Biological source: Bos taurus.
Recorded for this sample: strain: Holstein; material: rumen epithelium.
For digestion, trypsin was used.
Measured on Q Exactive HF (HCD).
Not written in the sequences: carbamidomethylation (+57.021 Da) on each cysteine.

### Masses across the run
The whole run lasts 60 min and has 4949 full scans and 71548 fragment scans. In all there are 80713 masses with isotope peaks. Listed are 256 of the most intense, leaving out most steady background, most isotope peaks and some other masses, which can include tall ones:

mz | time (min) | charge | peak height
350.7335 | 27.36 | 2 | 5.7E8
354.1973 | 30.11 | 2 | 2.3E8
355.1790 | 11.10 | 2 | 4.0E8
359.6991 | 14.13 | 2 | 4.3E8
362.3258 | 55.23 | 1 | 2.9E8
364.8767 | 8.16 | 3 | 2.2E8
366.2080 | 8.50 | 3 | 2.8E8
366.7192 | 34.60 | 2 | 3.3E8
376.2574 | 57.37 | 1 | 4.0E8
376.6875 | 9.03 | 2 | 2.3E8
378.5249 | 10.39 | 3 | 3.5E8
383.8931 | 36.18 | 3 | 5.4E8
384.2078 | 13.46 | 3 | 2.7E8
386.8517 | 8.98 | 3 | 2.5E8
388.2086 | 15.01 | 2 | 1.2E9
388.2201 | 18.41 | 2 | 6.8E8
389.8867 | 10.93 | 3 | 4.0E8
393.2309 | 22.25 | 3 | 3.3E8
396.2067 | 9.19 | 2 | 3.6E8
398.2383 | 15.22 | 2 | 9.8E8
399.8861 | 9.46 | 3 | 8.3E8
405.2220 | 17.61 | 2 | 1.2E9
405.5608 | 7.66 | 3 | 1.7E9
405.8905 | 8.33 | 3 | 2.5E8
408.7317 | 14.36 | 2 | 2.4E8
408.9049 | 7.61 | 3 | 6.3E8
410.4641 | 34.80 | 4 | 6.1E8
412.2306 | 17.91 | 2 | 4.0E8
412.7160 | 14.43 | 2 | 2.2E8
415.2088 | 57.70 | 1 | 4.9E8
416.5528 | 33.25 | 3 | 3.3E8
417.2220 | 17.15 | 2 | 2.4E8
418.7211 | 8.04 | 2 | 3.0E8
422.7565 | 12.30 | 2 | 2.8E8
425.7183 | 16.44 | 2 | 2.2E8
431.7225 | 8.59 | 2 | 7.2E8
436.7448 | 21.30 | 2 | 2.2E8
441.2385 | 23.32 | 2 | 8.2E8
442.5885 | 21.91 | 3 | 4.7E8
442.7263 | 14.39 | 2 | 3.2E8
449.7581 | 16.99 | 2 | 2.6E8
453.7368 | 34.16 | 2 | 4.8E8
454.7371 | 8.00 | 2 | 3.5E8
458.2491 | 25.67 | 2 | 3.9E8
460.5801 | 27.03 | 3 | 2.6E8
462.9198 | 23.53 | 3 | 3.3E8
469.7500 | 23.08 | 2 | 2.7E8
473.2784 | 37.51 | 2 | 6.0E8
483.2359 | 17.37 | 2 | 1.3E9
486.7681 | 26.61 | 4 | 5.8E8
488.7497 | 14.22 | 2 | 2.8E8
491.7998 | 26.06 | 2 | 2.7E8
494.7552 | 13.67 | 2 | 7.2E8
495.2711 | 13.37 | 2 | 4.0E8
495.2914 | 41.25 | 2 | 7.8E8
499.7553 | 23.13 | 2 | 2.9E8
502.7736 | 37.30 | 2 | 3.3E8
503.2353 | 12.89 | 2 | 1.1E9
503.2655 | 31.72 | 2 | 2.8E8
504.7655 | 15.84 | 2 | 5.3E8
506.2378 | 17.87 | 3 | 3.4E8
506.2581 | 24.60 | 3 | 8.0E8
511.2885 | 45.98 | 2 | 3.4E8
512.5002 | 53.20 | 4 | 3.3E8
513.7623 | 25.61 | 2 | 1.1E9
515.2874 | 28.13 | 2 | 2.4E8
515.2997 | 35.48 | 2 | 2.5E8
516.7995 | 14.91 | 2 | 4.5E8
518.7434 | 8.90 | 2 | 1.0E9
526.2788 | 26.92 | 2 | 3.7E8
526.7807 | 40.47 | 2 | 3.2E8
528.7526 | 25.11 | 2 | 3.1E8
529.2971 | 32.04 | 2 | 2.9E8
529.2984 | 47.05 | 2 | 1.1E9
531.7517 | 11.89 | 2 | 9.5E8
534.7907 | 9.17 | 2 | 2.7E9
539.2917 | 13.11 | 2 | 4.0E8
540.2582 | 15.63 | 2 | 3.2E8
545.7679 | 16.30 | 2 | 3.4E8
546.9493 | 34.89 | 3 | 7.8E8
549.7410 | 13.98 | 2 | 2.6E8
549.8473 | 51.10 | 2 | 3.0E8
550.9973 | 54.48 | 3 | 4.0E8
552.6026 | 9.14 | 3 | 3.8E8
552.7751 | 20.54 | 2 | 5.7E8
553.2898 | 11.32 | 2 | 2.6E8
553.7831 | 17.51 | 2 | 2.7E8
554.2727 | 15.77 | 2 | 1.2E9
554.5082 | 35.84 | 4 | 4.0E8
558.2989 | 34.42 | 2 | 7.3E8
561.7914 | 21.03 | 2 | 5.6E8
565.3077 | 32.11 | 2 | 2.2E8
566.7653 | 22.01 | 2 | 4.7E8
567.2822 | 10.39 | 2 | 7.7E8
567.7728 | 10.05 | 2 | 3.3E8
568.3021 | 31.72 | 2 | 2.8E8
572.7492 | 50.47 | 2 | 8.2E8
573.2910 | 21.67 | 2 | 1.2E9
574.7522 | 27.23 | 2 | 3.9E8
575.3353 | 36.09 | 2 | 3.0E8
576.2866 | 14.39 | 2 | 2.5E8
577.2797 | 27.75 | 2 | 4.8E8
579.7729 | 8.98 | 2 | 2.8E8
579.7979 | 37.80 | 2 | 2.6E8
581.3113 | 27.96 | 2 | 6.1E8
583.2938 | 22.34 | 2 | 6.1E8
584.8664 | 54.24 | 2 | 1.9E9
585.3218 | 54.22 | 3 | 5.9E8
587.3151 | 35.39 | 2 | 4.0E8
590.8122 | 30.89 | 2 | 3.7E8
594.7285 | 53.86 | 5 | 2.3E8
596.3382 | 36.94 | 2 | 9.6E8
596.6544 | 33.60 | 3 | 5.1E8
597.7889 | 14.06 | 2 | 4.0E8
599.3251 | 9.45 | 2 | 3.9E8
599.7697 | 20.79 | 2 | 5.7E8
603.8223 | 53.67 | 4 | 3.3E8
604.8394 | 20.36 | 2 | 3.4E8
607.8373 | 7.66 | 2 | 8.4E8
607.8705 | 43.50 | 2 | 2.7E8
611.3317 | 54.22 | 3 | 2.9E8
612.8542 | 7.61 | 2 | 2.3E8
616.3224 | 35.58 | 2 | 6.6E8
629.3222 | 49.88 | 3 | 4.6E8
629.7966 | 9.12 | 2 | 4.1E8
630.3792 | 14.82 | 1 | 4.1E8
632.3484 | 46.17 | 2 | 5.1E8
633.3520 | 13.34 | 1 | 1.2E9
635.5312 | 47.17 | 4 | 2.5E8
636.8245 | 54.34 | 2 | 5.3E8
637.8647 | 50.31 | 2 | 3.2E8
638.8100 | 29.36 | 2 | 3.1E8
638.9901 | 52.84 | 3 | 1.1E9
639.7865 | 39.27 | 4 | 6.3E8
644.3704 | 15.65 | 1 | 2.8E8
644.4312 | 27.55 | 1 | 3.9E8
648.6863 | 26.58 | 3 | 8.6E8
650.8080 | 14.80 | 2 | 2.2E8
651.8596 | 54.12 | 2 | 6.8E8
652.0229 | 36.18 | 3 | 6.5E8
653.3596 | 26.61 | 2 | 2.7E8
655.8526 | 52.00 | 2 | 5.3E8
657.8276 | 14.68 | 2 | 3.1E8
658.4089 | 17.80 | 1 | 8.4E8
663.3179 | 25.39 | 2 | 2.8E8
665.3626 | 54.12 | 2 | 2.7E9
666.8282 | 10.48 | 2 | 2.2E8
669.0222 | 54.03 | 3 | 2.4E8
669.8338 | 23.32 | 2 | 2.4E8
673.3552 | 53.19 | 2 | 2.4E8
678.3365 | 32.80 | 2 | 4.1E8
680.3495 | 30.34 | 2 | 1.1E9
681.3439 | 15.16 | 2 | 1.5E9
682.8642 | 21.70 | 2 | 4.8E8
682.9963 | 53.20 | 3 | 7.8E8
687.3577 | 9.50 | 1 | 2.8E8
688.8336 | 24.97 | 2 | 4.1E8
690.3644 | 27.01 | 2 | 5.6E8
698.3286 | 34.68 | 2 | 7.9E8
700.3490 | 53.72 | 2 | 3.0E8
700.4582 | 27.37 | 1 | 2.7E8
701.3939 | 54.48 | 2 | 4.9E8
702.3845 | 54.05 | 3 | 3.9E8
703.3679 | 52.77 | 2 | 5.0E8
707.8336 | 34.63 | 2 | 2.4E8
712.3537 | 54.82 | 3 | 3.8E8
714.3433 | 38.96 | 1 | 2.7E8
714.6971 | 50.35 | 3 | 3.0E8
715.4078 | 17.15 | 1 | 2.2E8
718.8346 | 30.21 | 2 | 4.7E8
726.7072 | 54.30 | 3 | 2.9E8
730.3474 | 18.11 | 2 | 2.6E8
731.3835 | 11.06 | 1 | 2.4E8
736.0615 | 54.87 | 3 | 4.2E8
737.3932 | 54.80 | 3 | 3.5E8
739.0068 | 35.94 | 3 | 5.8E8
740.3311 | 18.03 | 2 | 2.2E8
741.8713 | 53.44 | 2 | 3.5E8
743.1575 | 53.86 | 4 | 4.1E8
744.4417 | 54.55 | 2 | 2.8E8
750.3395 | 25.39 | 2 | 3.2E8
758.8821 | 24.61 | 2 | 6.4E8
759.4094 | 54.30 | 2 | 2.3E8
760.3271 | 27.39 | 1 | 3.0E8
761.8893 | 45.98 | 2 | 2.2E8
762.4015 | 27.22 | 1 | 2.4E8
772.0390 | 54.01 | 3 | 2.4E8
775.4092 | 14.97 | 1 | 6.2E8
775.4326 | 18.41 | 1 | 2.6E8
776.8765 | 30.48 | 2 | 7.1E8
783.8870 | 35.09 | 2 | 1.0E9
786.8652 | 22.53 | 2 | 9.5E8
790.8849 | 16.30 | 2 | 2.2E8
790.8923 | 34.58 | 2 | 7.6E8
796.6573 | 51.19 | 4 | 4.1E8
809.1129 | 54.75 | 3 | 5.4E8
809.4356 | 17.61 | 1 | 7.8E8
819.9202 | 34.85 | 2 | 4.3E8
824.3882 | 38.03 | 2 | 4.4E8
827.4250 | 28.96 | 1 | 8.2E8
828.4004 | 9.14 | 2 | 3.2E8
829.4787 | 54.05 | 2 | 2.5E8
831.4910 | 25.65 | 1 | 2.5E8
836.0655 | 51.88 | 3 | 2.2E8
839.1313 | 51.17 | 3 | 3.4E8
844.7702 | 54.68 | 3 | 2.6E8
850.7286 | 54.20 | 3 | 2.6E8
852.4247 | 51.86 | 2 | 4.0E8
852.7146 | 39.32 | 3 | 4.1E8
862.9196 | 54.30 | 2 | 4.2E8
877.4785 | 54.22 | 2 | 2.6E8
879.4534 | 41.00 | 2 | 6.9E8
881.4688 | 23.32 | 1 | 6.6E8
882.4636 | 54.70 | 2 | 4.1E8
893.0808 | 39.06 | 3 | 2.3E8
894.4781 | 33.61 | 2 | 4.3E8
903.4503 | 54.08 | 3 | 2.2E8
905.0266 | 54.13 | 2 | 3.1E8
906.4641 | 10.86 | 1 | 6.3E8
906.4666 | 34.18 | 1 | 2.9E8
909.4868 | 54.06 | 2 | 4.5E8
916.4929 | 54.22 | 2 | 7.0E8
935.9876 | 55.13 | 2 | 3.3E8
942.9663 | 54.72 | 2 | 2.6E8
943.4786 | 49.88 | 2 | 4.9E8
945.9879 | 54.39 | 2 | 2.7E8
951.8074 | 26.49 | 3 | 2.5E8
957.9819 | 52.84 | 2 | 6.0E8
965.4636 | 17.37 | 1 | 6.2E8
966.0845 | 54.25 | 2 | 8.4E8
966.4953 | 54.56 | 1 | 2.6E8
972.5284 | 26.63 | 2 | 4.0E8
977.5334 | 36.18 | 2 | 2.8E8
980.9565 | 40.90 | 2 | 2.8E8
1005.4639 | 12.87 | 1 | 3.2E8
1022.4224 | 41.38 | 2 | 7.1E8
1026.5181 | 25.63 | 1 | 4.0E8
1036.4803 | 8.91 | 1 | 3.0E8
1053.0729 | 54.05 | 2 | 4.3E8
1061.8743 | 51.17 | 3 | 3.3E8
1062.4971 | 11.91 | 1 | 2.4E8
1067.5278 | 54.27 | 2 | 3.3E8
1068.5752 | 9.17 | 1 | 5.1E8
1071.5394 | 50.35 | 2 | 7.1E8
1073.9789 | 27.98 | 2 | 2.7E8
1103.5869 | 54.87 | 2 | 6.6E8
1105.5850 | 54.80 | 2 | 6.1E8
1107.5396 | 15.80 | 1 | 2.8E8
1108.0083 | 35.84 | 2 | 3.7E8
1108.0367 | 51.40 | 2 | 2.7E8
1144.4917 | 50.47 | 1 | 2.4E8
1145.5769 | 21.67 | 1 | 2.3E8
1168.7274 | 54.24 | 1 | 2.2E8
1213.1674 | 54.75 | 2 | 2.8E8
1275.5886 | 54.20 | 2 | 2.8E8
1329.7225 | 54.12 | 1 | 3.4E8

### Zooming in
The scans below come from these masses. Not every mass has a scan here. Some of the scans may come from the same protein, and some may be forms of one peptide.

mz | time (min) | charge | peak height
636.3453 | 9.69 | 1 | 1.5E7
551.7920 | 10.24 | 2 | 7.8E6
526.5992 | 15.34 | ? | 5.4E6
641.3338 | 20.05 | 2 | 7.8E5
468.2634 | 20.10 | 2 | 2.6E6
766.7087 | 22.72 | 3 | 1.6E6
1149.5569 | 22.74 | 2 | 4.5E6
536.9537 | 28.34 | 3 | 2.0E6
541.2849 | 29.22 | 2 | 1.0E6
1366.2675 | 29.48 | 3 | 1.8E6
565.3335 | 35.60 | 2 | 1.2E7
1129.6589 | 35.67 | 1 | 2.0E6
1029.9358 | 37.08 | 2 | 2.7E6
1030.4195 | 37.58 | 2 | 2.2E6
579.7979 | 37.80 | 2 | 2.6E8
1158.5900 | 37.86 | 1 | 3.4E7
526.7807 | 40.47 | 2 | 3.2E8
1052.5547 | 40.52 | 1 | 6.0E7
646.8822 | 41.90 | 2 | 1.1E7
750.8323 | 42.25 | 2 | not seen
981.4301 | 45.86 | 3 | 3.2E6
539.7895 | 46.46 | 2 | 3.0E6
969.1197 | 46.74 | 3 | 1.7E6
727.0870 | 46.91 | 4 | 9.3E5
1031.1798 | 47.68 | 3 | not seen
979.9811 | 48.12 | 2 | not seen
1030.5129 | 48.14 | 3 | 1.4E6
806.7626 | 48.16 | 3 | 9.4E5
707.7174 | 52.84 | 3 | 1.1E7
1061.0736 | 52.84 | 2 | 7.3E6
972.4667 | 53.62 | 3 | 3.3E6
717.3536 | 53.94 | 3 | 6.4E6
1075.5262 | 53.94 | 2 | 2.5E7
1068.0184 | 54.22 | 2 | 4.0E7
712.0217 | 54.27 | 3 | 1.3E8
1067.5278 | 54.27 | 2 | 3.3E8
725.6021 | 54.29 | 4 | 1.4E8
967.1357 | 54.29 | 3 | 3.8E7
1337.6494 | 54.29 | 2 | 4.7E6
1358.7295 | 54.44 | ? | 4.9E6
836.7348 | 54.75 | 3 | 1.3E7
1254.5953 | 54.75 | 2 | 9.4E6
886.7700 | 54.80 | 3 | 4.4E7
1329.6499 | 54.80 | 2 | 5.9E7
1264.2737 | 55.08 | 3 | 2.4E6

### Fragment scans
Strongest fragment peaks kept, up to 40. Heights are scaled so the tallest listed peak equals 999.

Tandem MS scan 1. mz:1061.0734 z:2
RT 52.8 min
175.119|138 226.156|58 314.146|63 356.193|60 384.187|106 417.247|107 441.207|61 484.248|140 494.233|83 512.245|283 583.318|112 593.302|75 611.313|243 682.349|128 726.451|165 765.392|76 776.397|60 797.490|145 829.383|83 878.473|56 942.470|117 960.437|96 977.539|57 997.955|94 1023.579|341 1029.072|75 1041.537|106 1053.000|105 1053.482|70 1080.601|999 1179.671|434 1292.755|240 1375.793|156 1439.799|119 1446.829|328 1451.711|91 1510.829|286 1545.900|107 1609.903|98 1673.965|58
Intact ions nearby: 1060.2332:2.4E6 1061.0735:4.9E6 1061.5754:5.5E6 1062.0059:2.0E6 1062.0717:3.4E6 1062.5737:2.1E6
ID: PTGGAGAVAM[Oxidation]LVGPEAPLVLER
Posterior probability: 99%
Assignments:
* 175.119 = y1
* 417.247 = y3
* 726.451 = y6
* 797.490 = y7
* 1023.579 = y9
* 1080.601 = y10
* 1179.671 = y11
* 1292.755 = y12
* 1439.799 = y13
* 1510.829 = y14
* 1609.903 = y15
* 384.187 = b5
* 441.207 = b6
* 512.245 = b7
* 611.313 = b8
* 682.349 = b9
* 829.383 = b10
* 942.470 = b11
* 1041.537 = b12
* 1375.793 = y13-CH4SO
* 1446.829 = y14-CH4SO
* 1545.900 = y15-CH4SO
* 1673.965 = y17-CH4SO
* 494.233 = b7-H2O
* 593.302 = b8-H2O
* 765.392 = b10-CH4SO
* 878.473 = b11-CH4SO
* 977.539 = b12-CH4SO
* 356.193 = a5
* 484.248 = a7
* 583.318 = a8
* 1029.072 = parent-CH4SO++

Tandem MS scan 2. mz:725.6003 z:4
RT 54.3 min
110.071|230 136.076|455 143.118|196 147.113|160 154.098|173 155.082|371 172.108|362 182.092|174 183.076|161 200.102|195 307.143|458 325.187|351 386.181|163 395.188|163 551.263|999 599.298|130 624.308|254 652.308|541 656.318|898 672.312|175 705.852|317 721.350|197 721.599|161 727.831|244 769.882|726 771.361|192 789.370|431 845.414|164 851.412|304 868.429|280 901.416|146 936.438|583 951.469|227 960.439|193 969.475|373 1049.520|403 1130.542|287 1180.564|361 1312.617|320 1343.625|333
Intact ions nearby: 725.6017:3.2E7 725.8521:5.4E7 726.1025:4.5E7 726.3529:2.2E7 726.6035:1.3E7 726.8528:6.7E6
ID: QAGIDRPFTLDDVQYMIFHTPFCK
Posterior probability: 90%
Assignments:
* 147.113 = y1
* 307.143 = y2
* 551.263 = y4
* 652.308 = y5
* 789.370 = y6
* 395.188 = y6++
* 936.438 = y7
* 1049.520 = y8
* 1180.564 = y9
* 1343.625 = y10
* 672.312 = y10++
* 200.102 = b2
* 771.361 = y6-H2O
* 386.181 = y6-H2O++
* 727.831 = y11-NH3++
* 182.092 = b2-H2O
* 183.076 = b2-NH3
* 624.308 = b6-NH3
* 868.429 = b8-NH3
* 969.475 = b9-NH3
* 599.298 = b11-NH3++
* 1312.617 = b12-NH3
* 656.318 = b12-H2O++
* 705.852 = b13-H2O++
* 769.882 = b14-H2O++
* 851.412 = b15-H2O++
* 172.108 = a2
* 110.071 = Imm-H
* 136.076 = Imm-Y

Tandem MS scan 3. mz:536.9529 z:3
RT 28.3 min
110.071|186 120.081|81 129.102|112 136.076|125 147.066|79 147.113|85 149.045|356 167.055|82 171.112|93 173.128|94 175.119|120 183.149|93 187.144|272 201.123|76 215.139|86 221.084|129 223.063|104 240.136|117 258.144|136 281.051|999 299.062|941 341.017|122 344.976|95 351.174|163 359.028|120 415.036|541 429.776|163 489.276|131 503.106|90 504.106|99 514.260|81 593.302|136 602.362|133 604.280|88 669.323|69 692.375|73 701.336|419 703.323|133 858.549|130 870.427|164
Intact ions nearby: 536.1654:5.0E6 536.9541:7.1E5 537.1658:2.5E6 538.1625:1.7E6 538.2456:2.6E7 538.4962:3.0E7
ID: RLEDQLDHLNVTR
Posterior probability: 90%
Assignments:
* 175.119 = y1
* 489.276 = y4
* 602.362 = y5
* 514.260 = b4
* 870.427 = b7
* 110.071 = Imm-H

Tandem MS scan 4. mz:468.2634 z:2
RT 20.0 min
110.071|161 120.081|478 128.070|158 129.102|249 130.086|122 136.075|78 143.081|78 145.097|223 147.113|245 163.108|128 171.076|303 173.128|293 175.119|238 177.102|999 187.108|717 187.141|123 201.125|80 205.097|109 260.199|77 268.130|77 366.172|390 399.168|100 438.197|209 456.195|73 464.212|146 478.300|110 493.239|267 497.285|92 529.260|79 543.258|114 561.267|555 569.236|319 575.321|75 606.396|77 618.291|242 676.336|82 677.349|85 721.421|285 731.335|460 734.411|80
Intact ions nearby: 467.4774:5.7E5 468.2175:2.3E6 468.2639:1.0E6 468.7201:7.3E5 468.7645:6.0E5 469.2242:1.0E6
ID: DVDKAFLK
Posterior probability: 99%
Assignments:
* 147.113 = y1
* 260.199 = y2
* 478.300 = y4
* 606.396 = y5
* 721.421 = y6
* 529.260 = b5
* 676.336 = b6
* 129.102 = y1-H2O
* 130.086 = y1-NH3
* 187.108 = a2
* 120.081 = Imm-F

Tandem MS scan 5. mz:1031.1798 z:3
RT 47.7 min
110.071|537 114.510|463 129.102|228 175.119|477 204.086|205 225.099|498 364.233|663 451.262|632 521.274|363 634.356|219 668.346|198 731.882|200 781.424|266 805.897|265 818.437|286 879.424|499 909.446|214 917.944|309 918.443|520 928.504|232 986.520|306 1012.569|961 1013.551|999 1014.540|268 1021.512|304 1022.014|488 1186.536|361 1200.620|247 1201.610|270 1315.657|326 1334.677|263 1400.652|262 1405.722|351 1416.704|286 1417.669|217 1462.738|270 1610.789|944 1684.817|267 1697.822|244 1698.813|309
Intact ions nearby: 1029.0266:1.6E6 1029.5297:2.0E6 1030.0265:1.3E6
ID: LKHEGPGVLSMANAGPNTN[Deamidated]GSQFFICTIK picked at isotope +2
Posterior probability: 70%
Other contenders: LKHEGPGVLSMANAGPN[Deamidated]TNGSQFFICTIK picked at isotope +2 - 15%
Assignments, taking the likeliest candidate:
* 521.274 = y4
* 634.356 = y5
* 781.424 = y6
* 928.504 = y7
* 1200.620 = y10
* 1315.657 = y11
* 1416.704 = y12
* 1684.817 = y15
* 818.437 = b8
* 1334.677 = b13
* 1405.722 = b14
* 1462.738 = b15
* 731.882 = b15++
* 129.102 = y1-H2O
* 879.424 = b18-NH3++
* 110.071 = Imm-H

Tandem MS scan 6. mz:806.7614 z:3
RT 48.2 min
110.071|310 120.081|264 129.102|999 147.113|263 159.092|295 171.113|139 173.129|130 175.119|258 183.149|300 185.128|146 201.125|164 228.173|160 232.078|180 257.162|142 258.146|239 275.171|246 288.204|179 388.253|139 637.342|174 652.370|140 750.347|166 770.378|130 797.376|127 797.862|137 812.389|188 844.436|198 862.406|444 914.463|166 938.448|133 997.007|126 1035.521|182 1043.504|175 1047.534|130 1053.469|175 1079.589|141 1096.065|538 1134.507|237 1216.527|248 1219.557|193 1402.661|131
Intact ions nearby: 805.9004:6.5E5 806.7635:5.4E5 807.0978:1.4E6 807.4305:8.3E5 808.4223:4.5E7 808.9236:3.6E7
ID: KVPTVSRPYSFIEFDTYIQK
Posterior probability: 90%
Assignments:
* 147.113 = y1
* 275.171 = y2
* 388.253 = y3
* 652.370 = y5
* 914.463 = y7
* 1043.504 = y8
* 997.007 = y16++
* 1047.534 = y17++
* 1096.065 = y18++
* 228.173 = b2
* 129.102 = y1-H2O
* 257.162 = y2-H2O
* 258.146 = y2-NH3
* 120.081 = Imm-F

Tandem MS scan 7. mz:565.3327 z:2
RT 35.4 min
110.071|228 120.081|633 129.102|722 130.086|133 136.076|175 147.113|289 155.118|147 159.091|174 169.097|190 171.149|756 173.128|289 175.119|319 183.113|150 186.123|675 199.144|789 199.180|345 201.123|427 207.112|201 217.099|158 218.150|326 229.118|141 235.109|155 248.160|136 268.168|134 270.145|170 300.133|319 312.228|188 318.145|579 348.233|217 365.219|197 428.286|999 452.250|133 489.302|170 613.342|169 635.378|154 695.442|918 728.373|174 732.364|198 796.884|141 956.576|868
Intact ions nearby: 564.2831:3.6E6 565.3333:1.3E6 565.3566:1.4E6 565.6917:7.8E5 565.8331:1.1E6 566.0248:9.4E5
ID: FSTVPAVPLAK
Posterior probability: 99%
Assignments:
* 147.113 = y1
* 218.150 = y2
* 428.286 = y4
* 695.442 = y7
* 348.233 = y7++
* 235.109 = b2
* 129.102 = y1-H2O
* 130.086 = y1-NH3
* 201.123 = y2-NH3
* 217.099 = b2-H2O
* 318.145 = b3-H2O
* 207.112 = a2
* 268.168 = int(VPA)
* 365.219 = int(PAVP)
* 120.081 = Imm-F

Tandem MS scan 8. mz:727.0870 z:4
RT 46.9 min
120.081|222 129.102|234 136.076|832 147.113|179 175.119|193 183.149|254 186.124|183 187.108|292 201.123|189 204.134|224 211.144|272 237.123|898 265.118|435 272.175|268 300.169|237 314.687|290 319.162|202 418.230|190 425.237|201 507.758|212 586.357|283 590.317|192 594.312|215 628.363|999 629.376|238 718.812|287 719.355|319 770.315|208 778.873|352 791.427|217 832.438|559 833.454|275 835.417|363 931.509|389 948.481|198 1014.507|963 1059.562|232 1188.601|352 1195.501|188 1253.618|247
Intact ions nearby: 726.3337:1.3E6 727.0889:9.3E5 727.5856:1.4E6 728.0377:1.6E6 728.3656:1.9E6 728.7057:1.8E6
ID: GTHMEN[Deamidated]VYDFYKPDVTSEYPLVDGK
Posterior probability: 75%
Assignments:
* 147.113 = y1
* 204.134 = y2
* 319.162 = y3
* 418.230 = y4
* 628.363 = y6
* 314.687 = y6++
* 791.427 = y7
* 770.315 = b7
* 129.102 = y1-H2O
* 186.124 = y2-H2O
* 187.108 = y2-NH3
* 425.237 = int(PLVD)
* 120.081 = Imm-F
* 136.076 = Imm-Y

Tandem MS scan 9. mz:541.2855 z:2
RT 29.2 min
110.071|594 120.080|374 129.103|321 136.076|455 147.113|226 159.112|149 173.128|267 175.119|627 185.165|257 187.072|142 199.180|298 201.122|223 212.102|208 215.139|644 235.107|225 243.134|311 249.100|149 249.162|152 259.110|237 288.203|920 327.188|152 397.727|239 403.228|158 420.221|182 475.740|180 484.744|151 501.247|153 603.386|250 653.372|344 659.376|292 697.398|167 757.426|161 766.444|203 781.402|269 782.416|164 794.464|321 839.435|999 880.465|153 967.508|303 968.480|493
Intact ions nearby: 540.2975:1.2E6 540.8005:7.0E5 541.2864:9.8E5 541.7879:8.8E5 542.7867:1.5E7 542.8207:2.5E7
ID: LEGELHDLR
Posterior probability: 99%
Assignments:
* 175.119 = y1
* 288.203 = y2
* 403.228 = y3
* 653.372 = y5
* 327.188 = y5++
* 782.416 = y6
* 839.435 = y7
* 420.221 = y7++
* 968.480 = y8
* 484.744 = y8++
* 243.134 = b2
* 475.740 = y8-H2O++
* 215.139 = a2
* 187.072 = int(EG)
* 110.071 = Imm-H

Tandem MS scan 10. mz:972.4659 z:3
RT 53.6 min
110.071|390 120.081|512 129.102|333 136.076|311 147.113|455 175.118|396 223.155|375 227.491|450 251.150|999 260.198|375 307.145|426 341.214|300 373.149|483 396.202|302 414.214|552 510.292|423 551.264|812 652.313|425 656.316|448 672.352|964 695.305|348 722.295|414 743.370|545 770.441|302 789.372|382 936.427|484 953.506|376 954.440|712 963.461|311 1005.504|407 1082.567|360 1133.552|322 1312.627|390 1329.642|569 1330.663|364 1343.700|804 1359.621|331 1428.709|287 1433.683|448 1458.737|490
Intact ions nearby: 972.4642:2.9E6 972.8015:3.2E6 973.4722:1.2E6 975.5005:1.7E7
Compared with scan 2, the neutral mass is about 16.00 Da heavier. Recurring here: scan 2's y1, y2, y4, y5, y6 and y7. Moved by the same mass: that scan's y10 to 1359.621.
ID: QAGIDRPFTLDDVQYM[Oxidation]IFHTPFCK
Posterior probability: 90%
Assignments:
* 147.113 = y1
* 307.145 = y2
* 551.264 = y4
* 652.313 = y5
* 789.372 = y6
* 936.427 = y7
* 1359.621 = y10
* 1329.642 = b12
* 1428.709 = b13
* 129.102 = y1-H2O
* 1082.567 = b10-NH3
* 1312.627 = b12-NH3
* 656.316 = b12-H2O++
* 110.071 = Imm-H
* 120.081 = Imm-F
* 136.076 = Imm-Y

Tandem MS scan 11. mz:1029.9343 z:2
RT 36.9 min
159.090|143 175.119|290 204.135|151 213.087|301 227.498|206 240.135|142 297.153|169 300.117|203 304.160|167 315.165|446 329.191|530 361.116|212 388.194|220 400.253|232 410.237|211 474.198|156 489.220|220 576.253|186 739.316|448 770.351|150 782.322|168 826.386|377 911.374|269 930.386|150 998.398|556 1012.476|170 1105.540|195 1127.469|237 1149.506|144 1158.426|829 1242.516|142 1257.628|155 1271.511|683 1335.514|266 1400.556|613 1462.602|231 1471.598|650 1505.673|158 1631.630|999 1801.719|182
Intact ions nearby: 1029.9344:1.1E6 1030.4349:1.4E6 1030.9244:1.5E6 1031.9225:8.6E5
ID: GTVGICAELCSGDYSCPGR
Posterior probability: 99%
Assignments:
* 175.119 = y1
* 329.191 = y3
* 489.220 = y4
* 576.253 = y5
* 739.316 = y6
* 911.374 = y8
* 998.398 = y9
* 1158.426 = y10
* 1271.511 = y11
* 1400.556 = y12
* 1471.598 = y13
* 1631.630 = y14
* 1801.719 = y16
* 315.165 = b4
* 240.135 = b3-H2O
* 297.153 = b4-H2O
* 410.237 = b5-H2O
* 770.351 = b8-H2O
* 361.116 = int(CAE)
* 474.198 = int(ICAE)

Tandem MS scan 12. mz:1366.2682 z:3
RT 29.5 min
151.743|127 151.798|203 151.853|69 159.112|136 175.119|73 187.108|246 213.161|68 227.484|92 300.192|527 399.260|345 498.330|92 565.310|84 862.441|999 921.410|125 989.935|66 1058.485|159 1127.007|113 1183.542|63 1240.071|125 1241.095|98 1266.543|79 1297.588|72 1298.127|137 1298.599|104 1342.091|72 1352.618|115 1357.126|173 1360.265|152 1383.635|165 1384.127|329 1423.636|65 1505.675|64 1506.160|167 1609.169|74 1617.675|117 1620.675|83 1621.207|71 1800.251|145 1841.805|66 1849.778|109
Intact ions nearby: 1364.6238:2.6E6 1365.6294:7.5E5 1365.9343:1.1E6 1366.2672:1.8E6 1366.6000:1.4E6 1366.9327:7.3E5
ID: SVIVVEDDN[Deamidated]DEDGDDLLHHHHGSHAGSSSGDPAEYNLR
Posterior probability: 70%
Other contenders: SVIVVEDDNDEDGDDLLHHHHGSHAGSSSGDPAEYNLR picked at isotope +1 - 10%
The extra dalton could be deamidation or an isotope peak.
Assignments, taking the likeliest candidate:
* 175.119 = y1
* 565.310 = y4
* 862.441 = y7
* 1352.618 = y13
* 1423.636 = y14
* 1841.805 = y18
* 921.410 = y18++
* 989.935 = y19++
* 1058.485 = y20++
* 1127.007 = y21++
* 1183.542 = y22++
* 1240.071 = y23++
* 1297.588 = y24++
* 1383.635 = y26++
* 1505.675 = y28++
* 1620.675 = y30++
* 1800.251 = y33++
* 1849.778 = y34++
* 1266.543 = y35+++
* 187.108 = b2
* 300.192 = b3
* 399.260 = b4
* 498.330 = b5
* 1609.169 = b31-H2O++
* 159.112 = a2
* 1360.265 = parent-H2O+++
* 213.161 = int(VI)
* 1384.127 = y26++ 13C

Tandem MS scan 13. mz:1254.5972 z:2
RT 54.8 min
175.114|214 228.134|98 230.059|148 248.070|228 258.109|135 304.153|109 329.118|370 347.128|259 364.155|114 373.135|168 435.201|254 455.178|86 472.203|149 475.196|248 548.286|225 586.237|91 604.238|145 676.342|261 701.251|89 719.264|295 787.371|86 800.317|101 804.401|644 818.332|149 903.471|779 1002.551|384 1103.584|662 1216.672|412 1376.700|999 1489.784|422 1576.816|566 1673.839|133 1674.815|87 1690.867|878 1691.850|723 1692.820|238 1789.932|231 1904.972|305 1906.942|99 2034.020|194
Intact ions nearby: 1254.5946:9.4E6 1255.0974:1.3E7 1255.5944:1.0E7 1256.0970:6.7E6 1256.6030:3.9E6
ID: CSVQEDVNSLCLTVVQQLMER
Posterior probability: 99%
Assignments:
* 435.201 = y3
* 548.286 = y4
* 676.342 = y5
* 804.401 = y6
* 903.471 = y7
* 1103.584 = y9
* 1216.672 = y10
* 1376.700 = y11
* 1489.784 = y12
* 1576.816 = y13
* 1690.867 = y14
* 1789.932 = y15
* 1904.972 = y16
* 248.070 = b2
* 475.196 = b4
* 604.238 = b5
* 719.264 = b6
* 818.332 = b7
* 787.371 = y6-NH3
* 1673.839 = y14-NH3
* 230.059 = b2-H2O
* 701.251 = b6-H2O
* 800.317 = b7-H2O
* 228.134 = int(VQ)
* 258.109 = int(QE)
* 373.135 = int(QED)
* 472.203 = int(VQED)

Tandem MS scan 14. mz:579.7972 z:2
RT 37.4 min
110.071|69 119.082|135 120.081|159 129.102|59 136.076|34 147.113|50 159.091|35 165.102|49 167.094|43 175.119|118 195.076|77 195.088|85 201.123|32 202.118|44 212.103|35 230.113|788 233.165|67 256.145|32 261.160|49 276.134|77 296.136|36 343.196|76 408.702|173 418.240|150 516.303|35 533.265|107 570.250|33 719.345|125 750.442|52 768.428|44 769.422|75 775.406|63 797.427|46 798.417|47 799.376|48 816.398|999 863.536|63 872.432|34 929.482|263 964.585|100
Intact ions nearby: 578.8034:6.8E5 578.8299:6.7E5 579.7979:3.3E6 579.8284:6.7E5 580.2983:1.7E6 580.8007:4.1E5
ID: TQLPWDSVGR
Posterior probability: 99%
Assignments:
* 175.119 = y1
* 418.240 = y4
* 533.265 = y5
* 719.345 = y6
* 816.398 = y7
* 408.702 = y7++
* 929.482 = y8
* 230.113 = b2
* 343.196 = b3
* 799.376 = y7-NH3
* 212.103 = b2-H2O
* 202.118 = a2
* 159.091 = Imm-W

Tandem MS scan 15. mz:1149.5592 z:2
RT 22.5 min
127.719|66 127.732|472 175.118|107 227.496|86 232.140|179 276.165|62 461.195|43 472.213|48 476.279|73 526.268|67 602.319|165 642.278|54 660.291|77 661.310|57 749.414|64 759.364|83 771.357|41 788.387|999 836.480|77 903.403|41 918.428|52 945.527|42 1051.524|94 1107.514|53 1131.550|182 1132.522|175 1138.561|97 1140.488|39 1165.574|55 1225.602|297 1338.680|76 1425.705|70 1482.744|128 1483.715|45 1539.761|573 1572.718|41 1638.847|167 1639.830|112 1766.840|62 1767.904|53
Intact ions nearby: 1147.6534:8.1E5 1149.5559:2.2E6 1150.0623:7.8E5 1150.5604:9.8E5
ID: ASASSGAQVGGSISSGSSASSVTVTR
Posterior probability: 99%
Assignments:
* 175.118 = y1
* 276.165 = y2
* 476.279 = y4
* 749.414 = y7
* 1051.524 = y11
* 1138.561 = y12
* 1225.602 = y13
* 1338.680 = y14
* 1425.705 = y15
* 1482.744 = y16
* 1539.761 = y17
* 1638.847 = y18
* 461.195 = b6
* 660.291 = b8
* 759.364 = b9
* 642.278 = b8-H2O

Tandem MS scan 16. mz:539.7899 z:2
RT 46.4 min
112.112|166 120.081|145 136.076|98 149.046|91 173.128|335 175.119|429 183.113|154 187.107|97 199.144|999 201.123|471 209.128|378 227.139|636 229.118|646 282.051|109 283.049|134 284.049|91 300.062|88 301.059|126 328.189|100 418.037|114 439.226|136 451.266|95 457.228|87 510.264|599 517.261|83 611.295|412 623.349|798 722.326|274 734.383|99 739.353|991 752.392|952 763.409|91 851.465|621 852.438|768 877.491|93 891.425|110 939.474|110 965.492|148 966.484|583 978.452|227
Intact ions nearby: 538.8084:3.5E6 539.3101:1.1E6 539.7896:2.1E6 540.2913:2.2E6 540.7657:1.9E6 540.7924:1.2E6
ID: [Delta:H(2)C(2)]-LSIQCYLR
Posterior probability: 80%
Assignments:
* 175.119 = y1
* 451.266 = y3
* 611.295 = y4
* 739.353 = y5
* 852.438 = y6
* 939.474 = y7
* 227.139 = b2
* 722.326 = y5-NH3
* 209.128 = b2-H2O
* 112.112 = a1
* 199.144 = a2
* 173.128 = int(SI-CO)
* 183.113 = int(SI-H2O)
* 201.123 = int(SI)
* 136.076 = Imm-Y

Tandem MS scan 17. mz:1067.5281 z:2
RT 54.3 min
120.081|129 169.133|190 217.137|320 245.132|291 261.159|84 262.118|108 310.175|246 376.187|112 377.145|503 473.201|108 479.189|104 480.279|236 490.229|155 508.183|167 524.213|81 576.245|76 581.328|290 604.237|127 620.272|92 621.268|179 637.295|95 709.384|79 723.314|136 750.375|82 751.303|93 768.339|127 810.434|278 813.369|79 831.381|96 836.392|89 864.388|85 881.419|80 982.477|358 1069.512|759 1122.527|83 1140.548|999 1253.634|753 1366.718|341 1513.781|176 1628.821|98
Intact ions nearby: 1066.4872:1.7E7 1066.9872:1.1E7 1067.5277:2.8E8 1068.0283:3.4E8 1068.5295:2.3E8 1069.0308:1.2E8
ID: LMFNDFLLASGDTQTGIYK
Posterior probability: 99%
Assignments:
* 310.175 = y2
* 480.279 = y4
* 581.328 = y5
* 709.384 = y6
* 810.434 = y7
* 982.477 = y9
* 1069.512 = y10
* 1140.548 = y11
* 1253.634 = y12
* 1366.718 = y13
* 1513.781 = y14
* 1628.821 = y15
* 245.132 = b2
* 621.268 = b5
* 768.339 = b6
* 881.419 = b7
* 604.237 = b5-NH3
* 751.303 = b6-NH3
* 864.388 = b7-NH3
* 217.137 = a2
* 261.159 = int(FL)
* 262.118 = int(FN)
* 376.187 = int(DFL)
* 377.145 = int(FND)
* 490.229 = int(NDFL)
* 508.183 = int(MFND)
* 524.213 = int(FNDF)
* 120.081 = Imm-F

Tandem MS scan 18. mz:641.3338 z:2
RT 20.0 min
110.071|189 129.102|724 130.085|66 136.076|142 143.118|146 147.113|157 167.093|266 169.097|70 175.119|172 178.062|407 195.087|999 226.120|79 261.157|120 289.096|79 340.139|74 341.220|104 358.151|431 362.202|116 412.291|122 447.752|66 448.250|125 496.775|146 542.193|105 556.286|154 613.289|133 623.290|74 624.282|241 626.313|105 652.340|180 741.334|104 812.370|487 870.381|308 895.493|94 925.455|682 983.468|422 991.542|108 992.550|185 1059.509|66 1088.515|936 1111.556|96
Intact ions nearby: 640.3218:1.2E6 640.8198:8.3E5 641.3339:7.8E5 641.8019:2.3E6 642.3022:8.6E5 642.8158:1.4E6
ID: GLKLEDTYTNK
Posterior probability: 99%
Assignments:
* 147.113 = y1
* 261.157 = y2
* 362.202 = y3
* 626.313 = y5
* 741.334 = y6
* 870.381 = y7
* 983.468 = y8
* 1111.556 = y9
* 556.286 = y9++
* 412.291 = b4
* 129.102 = y1-H2O
* 130.085 = y1-NH3
* 143.118 = a2
* 136.076 = Imm-Y
Another precursor seems to contribute: GHYLCSVYGAR (2+, m/z 641.80): y1 175.119, b2 195.087, b3 358.151, y6 652.340, y7 812.370, y8 925.455, y9 1088.515

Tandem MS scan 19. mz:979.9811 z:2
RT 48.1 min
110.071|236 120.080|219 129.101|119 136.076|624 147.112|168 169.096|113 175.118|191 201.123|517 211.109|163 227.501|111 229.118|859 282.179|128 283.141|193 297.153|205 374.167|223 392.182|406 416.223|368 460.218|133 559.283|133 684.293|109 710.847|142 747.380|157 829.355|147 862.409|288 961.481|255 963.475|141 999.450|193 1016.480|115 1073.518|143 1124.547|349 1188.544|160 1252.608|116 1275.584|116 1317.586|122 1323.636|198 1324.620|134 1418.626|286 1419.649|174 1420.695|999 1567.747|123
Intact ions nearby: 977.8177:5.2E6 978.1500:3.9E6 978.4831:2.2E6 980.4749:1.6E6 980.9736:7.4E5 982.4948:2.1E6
ID: EVYFPAQYVDQTELEK
Posterior probability: 90%
Assignments:
* 147.112 = y1
* 747.380 = y6
* 862.409 = y7
* 961.481 = y8
* 1124.547 = y9
* 1252.608 = y10
* 1323.636 = y11
* 1420.695 = y12
* 710.847 = y12++
* 1567.747 = y13
* 229.118 = b2
* 392.182 = b3
* 129.101 = y1-H2O
* 211.109 = b2-H2O
* 374.167 = b3-H2O
* 201.123 = a2
* 169.096 = int(PA)
* 297.153 = int(PAQ)
* 460.218 = int(PAQY)
* 559.283 = int(PAQYV)
* 120.080 = Imm-F
* 136.076 = Imm-Y

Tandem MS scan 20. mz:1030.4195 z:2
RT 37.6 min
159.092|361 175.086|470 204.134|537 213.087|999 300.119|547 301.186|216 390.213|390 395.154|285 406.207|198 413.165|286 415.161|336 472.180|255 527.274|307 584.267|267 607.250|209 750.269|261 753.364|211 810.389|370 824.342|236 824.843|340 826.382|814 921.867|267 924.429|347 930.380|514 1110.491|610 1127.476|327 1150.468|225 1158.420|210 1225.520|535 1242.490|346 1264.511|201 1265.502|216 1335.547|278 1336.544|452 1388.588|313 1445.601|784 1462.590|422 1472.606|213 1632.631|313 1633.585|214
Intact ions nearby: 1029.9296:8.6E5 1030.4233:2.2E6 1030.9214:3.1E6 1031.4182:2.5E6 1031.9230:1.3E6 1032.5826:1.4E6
ID: GTVGICAELCSGDYSCPGR[Deamidated]
Posterior probability: 35%
Assignments:
* 1472.606 = y13
* 1632.631 = y14

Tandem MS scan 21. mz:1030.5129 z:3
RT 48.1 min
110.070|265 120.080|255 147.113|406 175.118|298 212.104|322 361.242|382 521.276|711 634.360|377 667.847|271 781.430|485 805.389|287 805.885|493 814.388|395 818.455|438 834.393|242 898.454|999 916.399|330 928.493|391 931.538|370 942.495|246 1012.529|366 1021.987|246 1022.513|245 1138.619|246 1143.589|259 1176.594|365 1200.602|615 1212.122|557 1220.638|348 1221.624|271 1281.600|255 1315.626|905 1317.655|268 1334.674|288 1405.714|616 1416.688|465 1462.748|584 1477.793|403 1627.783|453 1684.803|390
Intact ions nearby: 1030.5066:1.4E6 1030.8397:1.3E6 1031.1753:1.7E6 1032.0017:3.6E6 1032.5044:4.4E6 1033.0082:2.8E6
ID: LKHEGPGVLSMANAGPNTN[Deamidated]GSQFFICTIK
Posterior probability: 98%
Assignments:
* 147.113 = y1
* 361.242 = y3
* 521.276 = y4
* 634.360 = y5
* 781.430 = y6
* 928.493 = y7
* 1143.589 = y9
* 1200.602 = y10
* 1315.626 = y11
* 1416.688 = y12
* 1627.783 = y14
* 814.388 = y14++
* 1684.803 = y15
* 818.455 = b8
* 931.538 = b9
* 1220.638 = b12
* 1334.674 = b13
* 667.847 = b13++
* 1405.714 = b14
* 1462.748 = b15
* 805.389 = y14-H2O++
* 805.885 = y14-NH3++
* 834.393 = y15-NH3++
* 1317.655 = b13-NH3
* 212.104 = int(PN)
* 110.070 = Imm-H
* 120.080 = Imm-F

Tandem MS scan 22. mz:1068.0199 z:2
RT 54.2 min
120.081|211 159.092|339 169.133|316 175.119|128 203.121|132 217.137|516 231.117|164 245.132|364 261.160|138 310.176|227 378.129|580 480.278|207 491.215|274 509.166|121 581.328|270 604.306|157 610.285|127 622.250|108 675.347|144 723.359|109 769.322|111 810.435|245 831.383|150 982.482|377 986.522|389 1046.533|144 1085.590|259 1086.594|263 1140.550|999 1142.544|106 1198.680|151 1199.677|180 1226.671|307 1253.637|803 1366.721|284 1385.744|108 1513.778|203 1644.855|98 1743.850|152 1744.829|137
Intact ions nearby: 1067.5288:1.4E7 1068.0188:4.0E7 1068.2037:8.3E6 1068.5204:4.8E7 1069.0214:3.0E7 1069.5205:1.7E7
Against scan 17, the neutral mass is about 0.98 Da heavier. The peaks in common include that scan's y4, y5, y7, y9, y11, y12, y13 and y14. Shifted by that mass: that scan's b5 to 622.250, b6 to 769.322.
ID: LMFN[Deamidated]DFLLASGDTQTGIYK
Posterior probability: 98%
Assignments:
* 310.176 = y2
* 480.278 = y4
* 581.328 = y5
* 810.435 = y7
* 982.482 = y9
* 1140.550 = y11
* 1253.637 = y12
* 1366.721 = y13
* 1513.778 = y14
* 1743.850 = y16
* 245.132 = b2
* 622.250 = b5
* 769.322 = b6
* 675.347 = y13-NH3++
* 217.137 = a2
* 261.160 = int(FL)
* 378.129 = int(FN[Deamidated]D)
* 491.215 = int(N[Deamidated]DFL)
* 509.166 = int(MFN[Deamidated]D)
* 120.081 = Imm-F

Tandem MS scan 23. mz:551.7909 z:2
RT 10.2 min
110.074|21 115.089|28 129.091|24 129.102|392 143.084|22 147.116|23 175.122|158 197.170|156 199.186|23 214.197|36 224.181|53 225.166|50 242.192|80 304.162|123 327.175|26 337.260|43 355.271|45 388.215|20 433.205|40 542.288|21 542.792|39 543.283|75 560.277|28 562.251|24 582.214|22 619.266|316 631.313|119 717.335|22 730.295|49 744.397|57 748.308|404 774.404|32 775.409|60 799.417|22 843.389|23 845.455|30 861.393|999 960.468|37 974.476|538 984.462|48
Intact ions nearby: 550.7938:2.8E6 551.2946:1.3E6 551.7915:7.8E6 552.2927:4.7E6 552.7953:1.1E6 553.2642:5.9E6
ID: KLLEGEEER
Posterior probability: 99%
Assignments:
* 175.122 = y1
* 304.162 = y2
* 433.205 = y3
* 562.251 = y4
* 619.266 = y5
* 748.308 = y6
* 861.393 = y7
* 974.476 = y8
* 355.271 = b3
* 799.417 = b7
* 730.295 = y6-H2O
* 843.389 = y7-H2O
* 337.260 = b3-H2O
* 327.175 = b6-NH3++
* 542.792 = parent-H2O++
* 543.283 = parent-NH3++

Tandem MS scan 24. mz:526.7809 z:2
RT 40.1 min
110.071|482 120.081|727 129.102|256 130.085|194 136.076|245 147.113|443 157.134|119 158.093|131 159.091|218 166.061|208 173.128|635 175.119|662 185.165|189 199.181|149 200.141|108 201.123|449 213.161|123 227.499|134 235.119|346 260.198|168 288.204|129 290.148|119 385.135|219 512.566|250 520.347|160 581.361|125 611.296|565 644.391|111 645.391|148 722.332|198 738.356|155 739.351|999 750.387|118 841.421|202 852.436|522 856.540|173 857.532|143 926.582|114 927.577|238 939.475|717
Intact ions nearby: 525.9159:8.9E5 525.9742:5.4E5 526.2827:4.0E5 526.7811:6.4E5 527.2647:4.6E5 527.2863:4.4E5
ID: LSIQCYLR
Posterior probability: 99%
Assignments:
* 175.119 = y1
* 288.204 = y2
* 611.296 = y4
* 739.351 = y5
* 852.436 = y6
* 939.475 = y7
* 201.123 = b2
* 158.093 = y1-NH3
* 722.332 = y5-NH3
* 173.128 = a2
* 136.076 = Imm-Y

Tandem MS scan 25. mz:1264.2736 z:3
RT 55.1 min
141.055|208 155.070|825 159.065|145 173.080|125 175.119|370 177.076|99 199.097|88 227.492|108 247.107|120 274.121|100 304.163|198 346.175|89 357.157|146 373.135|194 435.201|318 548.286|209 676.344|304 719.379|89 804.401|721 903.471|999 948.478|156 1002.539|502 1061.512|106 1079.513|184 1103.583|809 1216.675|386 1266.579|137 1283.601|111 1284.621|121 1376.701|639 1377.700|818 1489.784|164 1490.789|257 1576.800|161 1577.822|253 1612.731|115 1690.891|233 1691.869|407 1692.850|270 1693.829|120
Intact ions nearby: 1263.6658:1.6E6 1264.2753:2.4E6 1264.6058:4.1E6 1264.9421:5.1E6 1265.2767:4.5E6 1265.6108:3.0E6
Against scan 13, this peptide measures about 1282.62 Da heavier. The peaks in common include scan 13's y5, y6, y7, y9, y10, y11, y12 and y13.
ID: YTVGLGQTQMGFCSVQEDVNSLCLTVVQQLMER
Posterior probability: 99%
Assignments:
* 175.119 = y1
* 304.163 = y2
* 435.201 = y3
* 548.286 = y4
* 676.344 = y5
* 804.401 = y6
* 903.471 = y7
* 1002.539 = y8
* 1103.583 = y9
* 1216.675 = y10
* 1376.701 = y11
* 1489.784 = y12
* 1576.800 = y13
* 719.379 = b7
* 948.478 = b9
* 1079.513 = b10
* 1283.601 = b12
* 247.107 = b2-H2O
* 346.175 = b3-H2O
* 1061.512 = b10-H2O
* 1266.579 = b12-NH3
* 274.121 = int(LC)
* 373.135 = int(QED)
* 1377.700 = y11 13C
* 1490.789 = y12 13C

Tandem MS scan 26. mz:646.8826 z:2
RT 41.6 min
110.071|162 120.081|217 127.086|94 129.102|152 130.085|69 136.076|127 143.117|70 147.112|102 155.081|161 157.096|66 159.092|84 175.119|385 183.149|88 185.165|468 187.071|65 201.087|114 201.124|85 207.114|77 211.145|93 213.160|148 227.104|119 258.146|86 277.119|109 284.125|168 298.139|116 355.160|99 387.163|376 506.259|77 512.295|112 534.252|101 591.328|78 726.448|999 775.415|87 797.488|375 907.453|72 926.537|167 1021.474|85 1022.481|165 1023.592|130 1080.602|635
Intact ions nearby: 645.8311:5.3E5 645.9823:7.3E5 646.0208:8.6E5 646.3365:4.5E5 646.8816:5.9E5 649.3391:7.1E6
Against scan 1, the neutral mass is about 828.38 Da lighter. Recurring here: that scan's y1, y6, y7, y9 and y10. Moved by the same mass: scan 1's b12 to 213.160 (b2 here).
ID: LVGPEAPLVLER
Posterior probability: 99%
Assignments:
* 175.119 = y1
* 726.448 = y6
* 797.488 = y7
* 926.537 = y8
* 1023.592 = y9
* 512.295 = y9++
* 1080.602 = y10
* 213.160 = b2
* 185.165 = a2
* 127.086 = int(GP-CO)
* 129.102 = int(VG-CO)
* 155.081 = int(GP)
* 157.096 = int(VG)
* 183.149 = int(PL-CO)
* 201.087 = int(EA)
* 211.145 = int(PL)
* 227.104 = int(PE)
* 284.125 = int(GPE)
* 298.139 = int(PEA)
* 355.160 = int(GPEA)

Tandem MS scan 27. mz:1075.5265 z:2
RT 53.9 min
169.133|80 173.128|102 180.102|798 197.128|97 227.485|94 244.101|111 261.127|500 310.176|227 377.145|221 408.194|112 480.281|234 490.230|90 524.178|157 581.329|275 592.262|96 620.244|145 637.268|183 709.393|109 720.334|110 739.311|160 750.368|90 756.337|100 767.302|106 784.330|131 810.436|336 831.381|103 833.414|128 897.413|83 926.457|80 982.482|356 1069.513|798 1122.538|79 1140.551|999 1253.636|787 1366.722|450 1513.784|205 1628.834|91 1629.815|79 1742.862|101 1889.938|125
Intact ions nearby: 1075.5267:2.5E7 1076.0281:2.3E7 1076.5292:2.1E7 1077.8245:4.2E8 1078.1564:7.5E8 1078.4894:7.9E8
Relative to scan 17, the neutral mass is about 16.00 Da heavier. Shared peaks include that scan's y7, y9, y10, y11, y12, y13, y14 and y15. Shifted by that mass: that scan's b2 to 261.127, b5 to 637.268, b6 to 784.330, b7 to 897.413.
ID: LM[Oxidation]FNDFLLASGDTQTGIYK
Posterior probability: 99%
Assignments:
* 310.176 = y2
* 480.281 = y4
* 581.329 = y5
* 709.393 = y6
* 810.436 = y7
* 982.482 = y9
* 1069.513 = y10
* 1140.551 = y11
* 1253.636 = y12
* 1366.722 = y13
* 1513.784 = y14
* 1628.834 = y15
* 1742.862 = y16
* 1889.938 = y17
* 261.127 = b2
* 408.194 = b3
* 637.268 = b5
* 784.330 = b6
* 897.413 = b7
* 1122.538 = y11-H2O
* 197.128 = b2-CH4SO
* 620.244 = b5-NH3
* 720.334 = b6-CH4SO
* 767.302 = b6-NH3
* 833.414 = b7-CH4SO
* 756.337 = a6
* 377.145 = int(FND)
* 490.230 = int(NDFL)
* 524.178 = int(M[Oxidation]FND)

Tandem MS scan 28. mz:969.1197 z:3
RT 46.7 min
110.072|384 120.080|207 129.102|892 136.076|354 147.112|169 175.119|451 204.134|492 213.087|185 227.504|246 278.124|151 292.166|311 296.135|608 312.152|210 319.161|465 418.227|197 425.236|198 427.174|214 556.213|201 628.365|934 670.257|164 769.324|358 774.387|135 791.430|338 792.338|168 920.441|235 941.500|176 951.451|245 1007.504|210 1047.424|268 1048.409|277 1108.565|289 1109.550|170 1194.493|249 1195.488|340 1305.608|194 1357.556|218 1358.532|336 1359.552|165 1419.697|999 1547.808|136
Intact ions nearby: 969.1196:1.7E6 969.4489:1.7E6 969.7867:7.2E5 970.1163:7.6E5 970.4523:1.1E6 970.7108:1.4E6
ID: GTHMENVYDFYKPDVTSEYPLVDGK picked at isotope +1
Posterior probability: 90%
Assignments:
* 147.112 = y1
* 204.134 = y2
* 319.161 = y3
* 418.227 = y4
* 628.365 = y6
* 791.430 = y7
* 1007.504 = y9
* 1108.565 = y10
* 1419.697 = y13
* 1547.808 = y14
* 774.387 = y14++
* 296.135 = b3
* 427.174 = b4
* 556.213 = b5
* 670.257 = b6
* 769.324 = b7
* 1047.424 = b9
* 1194.493 = b10
* 1357.556 = b11
* 129.102 = y1-H2O
* 1305.608 = y12-NH3
* 1109.550 = y19-NH3++
* 278.124 = b3-H2O
* 213.087 = int(PD)
* 292.166 = int(YK)
* 425.236 = int(PLVD)
* 110.072 = Imm-H
* 120.080 = Imm-F
* 136.076 = Imm-Y
* 1195.488 = b10 13C

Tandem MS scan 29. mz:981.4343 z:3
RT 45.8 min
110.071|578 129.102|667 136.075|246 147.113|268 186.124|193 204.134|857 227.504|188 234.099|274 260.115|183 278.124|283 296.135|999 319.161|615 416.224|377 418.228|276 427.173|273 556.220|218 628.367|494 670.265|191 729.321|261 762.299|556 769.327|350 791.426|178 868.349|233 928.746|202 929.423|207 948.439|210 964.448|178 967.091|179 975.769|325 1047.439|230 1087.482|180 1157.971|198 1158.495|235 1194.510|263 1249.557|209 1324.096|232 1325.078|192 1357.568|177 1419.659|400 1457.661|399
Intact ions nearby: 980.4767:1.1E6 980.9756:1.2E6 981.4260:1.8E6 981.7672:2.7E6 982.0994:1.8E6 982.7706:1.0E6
ID: GTHMENVYDFYKPDVTSEYPLVDGK + a calcium ion in place of two protons (+37.947 Da) (site open)
Posterior probability: 90%
Assignments:
* 147.113 = y1
* 204.134 = y2
* 319.161 = y3
* 418.228 = y4
* 628.367 = y6
* 791.426 = y7
* 1457.661 = y13
* 729.321 = y13++
* 948.439 = y16++
* 1087.482 = y18++
* 1324.096 = y22++
* 928.746 = y23+++
* 296.135 = b3
* 427.173 = b4
* 556.220 = b5
* 670.265 = b6
* 769.327 = b7
* 1047.439 = b9
* 1194.510 = b10
* 1357.568 = b11
* 868.349 = b14++
* 1157.971 = b19++
* 129.102 = y1-H2O
* 186.124 = y2-H2O
* 1249.557 = y21-H2O++
* 278.124 = b3-H2O
* 975.769 = parent-NH3+++
* 110.071 = Imm-H
* 136.075 = Imm-Y

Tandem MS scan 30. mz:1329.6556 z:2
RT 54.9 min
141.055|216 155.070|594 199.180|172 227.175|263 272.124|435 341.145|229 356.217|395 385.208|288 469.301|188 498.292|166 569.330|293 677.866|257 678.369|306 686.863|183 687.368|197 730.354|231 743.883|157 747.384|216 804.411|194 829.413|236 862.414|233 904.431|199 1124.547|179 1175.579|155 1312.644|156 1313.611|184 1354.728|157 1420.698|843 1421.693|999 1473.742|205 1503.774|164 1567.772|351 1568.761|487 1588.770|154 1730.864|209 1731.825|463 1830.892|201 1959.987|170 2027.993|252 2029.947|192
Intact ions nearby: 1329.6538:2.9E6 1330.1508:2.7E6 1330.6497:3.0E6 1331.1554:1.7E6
Compared with scan 19, the neutral mass is about 699.35 Da heavier. Shared peaks include that scan's y6, y7, y9, y12 and y13.
ID: DVGILAMEVYFPAQYVDQTELEK
Posterior probability: 90%
Assignments:
* 747.384 = y6
* 862.414 = y7
* 1124.547 = y9
* 1420.698 = y12
* 1567.772 = y13
* 272.124 = b3
* 385.208 = b4
* 498.292 = b5
* 569.330 = b6
* 829.413 = b8
* 1421.693 = y12 13C

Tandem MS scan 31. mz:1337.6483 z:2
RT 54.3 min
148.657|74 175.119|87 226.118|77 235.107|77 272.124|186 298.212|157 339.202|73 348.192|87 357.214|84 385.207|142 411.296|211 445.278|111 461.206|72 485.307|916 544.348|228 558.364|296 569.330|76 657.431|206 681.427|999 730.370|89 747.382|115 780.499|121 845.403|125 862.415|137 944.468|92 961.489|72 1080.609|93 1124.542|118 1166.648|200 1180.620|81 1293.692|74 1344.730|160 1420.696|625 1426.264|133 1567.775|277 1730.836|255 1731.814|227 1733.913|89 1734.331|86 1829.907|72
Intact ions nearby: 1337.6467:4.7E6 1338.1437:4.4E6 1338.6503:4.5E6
Against scan 30, this peptide measures about 15.99 Da heavier. Recurring here: scan 30's b3, b4, b6, y6, y7, y9, y12 and y13. Shifted by that mass: scan 30's b8 to 845.403.
ID: DVGILAM[Oxidation]EVYFPAQYVDQTELEK
Posterior probability: 99%
Assignments:
* 747.382 = y6
* 862.415 = y7
* 961.489 = y8
* 1124.542 = y9
* 1420.696 = y12
* 1567.775 = y13
* 1730.836 = y14
* 1829.907 = y15
* 272.124 = b3
* 385.207 = b4
* 569.330 = b6
* 845.403 = b8
* 944.468 = b9
* 730.370 = y6-NH3
* 357.214 = a4
* 298.212 = int(ILA)
* 461.206 = int(LAM[Oxidation]E)

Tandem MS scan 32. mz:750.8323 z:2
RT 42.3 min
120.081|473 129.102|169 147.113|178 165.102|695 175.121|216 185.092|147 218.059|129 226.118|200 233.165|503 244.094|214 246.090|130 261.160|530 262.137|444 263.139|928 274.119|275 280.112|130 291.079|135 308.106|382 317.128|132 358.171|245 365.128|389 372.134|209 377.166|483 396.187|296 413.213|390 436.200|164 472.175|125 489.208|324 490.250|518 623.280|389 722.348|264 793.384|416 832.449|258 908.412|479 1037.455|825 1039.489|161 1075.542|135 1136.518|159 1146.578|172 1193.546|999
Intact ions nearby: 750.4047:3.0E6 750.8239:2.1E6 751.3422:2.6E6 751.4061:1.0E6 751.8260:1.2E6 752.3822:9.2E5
ID: FCGVEDAVSEMTR
Posterior probability: 90%
Assignments:
* 175.121 = y1
* 623.280 = y5
* 722.348 = y6
* 793.384 = y7
* 908.412 = y8
* 1037.455 = y9
* 1136.518 = y10
* 1193.546 = y11
* 308.106 = b2
* 365.128 = b3
* 280.112 = a2
* 317.128 = int(CGV)
* 120.081 = Imm-F

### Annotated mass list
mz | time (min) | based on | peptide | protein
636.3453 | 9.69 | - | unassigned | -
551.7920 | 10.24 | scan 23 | KLLEGEEER | LMNA
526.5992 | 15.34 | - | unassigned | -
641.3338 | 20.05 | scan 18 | GLKLEDTYTNK | HMGCS2
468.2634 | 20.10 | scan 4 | DVDKAFLK | HMGCS2
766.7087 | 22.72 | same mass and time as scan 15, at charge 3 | ASASSGAQVGGSISSGSSASSVTVTR | LMNA
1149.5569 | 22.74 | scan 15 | ASASSGAQVGGSISSGSSASSVTVTR | LMNA
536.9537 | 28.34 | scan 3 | RLEDQLDHLNVTR | MRPL57
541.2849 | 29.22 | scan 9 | LEGELHDLR | LMNA
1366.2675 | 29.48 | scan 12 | SVIVVEDDN[Deamidated]DEDGDDLLHHHHGSHAGSSSGDPAEYNLR (uncertain) | LMNA, if the peptide is right
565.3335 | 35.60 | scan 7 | FSTVPAVPLAK | HMGCS2
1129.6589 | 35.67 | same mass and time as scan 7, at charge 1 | FSTVPAVPLAK | HMGCS2
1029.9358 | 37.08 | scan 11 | GTVGICAELCSGDYSCPGR | WFDC18
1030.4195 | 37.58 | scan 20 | GTVGICAELCSGDYSCPGR[Deamidated] (only a guess) | WFDC18, if the peptide is right
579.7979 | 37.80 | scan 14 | TQLPWDSVGR | HMGCS2
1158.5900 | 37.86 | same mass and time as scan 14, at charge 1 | TQLPWDSVGR | HMGCS2
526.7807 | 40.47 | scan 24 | LSIQCYLR | HMGCS2
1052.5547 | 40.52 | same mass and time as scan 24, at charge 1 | LSIQCYLR | HMGCS2
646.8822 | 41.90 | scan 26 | LVGPEAPLVLER | HMGCS2
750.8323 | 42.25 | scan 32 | FCGVEDAVSEMTR | PSPH
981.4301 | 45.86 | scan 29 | GTHMENVYDFYKPDVTSEYPLVDGK with a calcium ion in place of two protons (+37.947 Da) (unlocalised) | HMGCS2
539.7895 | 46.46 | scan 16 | [Delta:H(2)C(2)]-LSIQCYLR (uncertain) | HMGCS2, if the peptide is right
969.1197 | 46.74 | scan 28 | GTHMENVYDFYKPDVTSEYPLVDGK picked at isotope +1 | HMGCS2
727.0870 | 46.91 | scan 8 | GTHMEN[Deamidated]VYDFYKPDVTSEYPLVDGK (uncertain) | HMGCS2, if the peptide is right
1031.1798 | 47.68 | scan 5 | LKHEGPGVLSMANAGPNTN[Deamidated]GSQFFICTIK picked at isotope +2 (uncertain) | PPIF
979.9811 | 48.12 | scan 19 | EVYFPAQYVDQTELEK | HMGCS2
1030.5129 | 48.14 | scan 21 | LKHEGPGVLSMANAGPNTN[Deamidated]GSQFFICTIK | PPIF
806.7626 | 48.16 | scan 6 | KVPTVSRPYSFIEFDTYIQK | SEC22B
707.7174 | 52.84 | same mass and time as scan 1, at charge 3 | PTGGAGAVAM[Oxidation]LVGPEAPLVLER | HMGCS2
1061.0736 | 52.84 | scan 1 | PTGGAGAVAM[Oxidation]LVGPEAPLVLER | HMGCS2
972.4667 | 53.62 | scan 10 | QAGIDRPFTLDDVQYM[Oxidation]IFHTPFCK | HMGCS2
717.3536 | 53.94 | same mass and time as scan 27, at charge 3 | LM[Oxidation]FNDFLLASGDTQTGIYK | HMGCS2
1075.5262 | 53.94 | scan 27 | LM[Oxidation]FNDFLLASGDTQTGIYK | HMGCS2
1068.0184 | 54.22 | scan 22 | LMFN[Deamidated]DFLLASGDTQTGIYK | HMGCS2
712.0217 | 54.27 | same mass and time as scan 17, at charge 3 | LMFNDFLLASGDTQTGIYK | HMGCS2
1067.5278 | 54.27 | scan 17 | LMFNDFLLASGDTQTGIYK | HMGCS2
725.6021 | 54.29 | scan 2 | QAGIDRPFTLDDVQYMIFHTPFCK | HMGCS2
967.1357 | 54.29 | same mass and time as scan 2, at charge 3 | QAGIDRPFTLDDVQYMIFHTPFCK | HMGCS2
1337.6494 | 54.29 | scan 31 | DVGILAM[Oxidation]EVYFPAQYVDQTELEK | HMGCS2
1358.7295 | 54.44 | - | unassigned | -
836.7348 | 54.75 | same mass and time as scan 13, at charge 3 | CSVQEDVNSLCLTVVQQLMER | HMGCS2
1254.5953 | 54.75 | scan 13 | CSVQEDVNSLCLTVVQQLMER | HMGCS2
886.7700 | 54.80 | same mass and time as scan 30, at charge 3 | DVGILAMEVYFPAQYVDQTELEK | HMGCS2
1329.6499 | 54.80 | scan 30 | DVGILAMEVYFPAQYVDQTELEK | HMGCS2
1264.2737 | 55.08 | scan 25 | YTVGLGQTQMGFCSVQEDVNSLCLTVVQQLMER | HMGCS2

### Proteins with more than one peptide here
- Scans 1, 2, 4, 7, 10, 13, 14, 17, 18, 19, 22, 24, 25, 26, 27, 28, 29, 30 and 31: 14 peptides of Hydroxymethylglutaryl-CoA synthase, mitochondrial (HMGCS2, Q2KIE6). These scans cover residues 36-46, 53-75, 84-126, 207-228, 232-264, 283-306, 315-333 and 340-358 of its 508 residues. Scans 8 and 16 may belong here too.
- Scans 9, 15 and 23: 3 peptides of Prelamin-A/C (LMNA, A0AAA9SIS5). These scans cover residues 158-166, 378-386 and 599-624 of its 716 residues. Scan 12 may belong here too.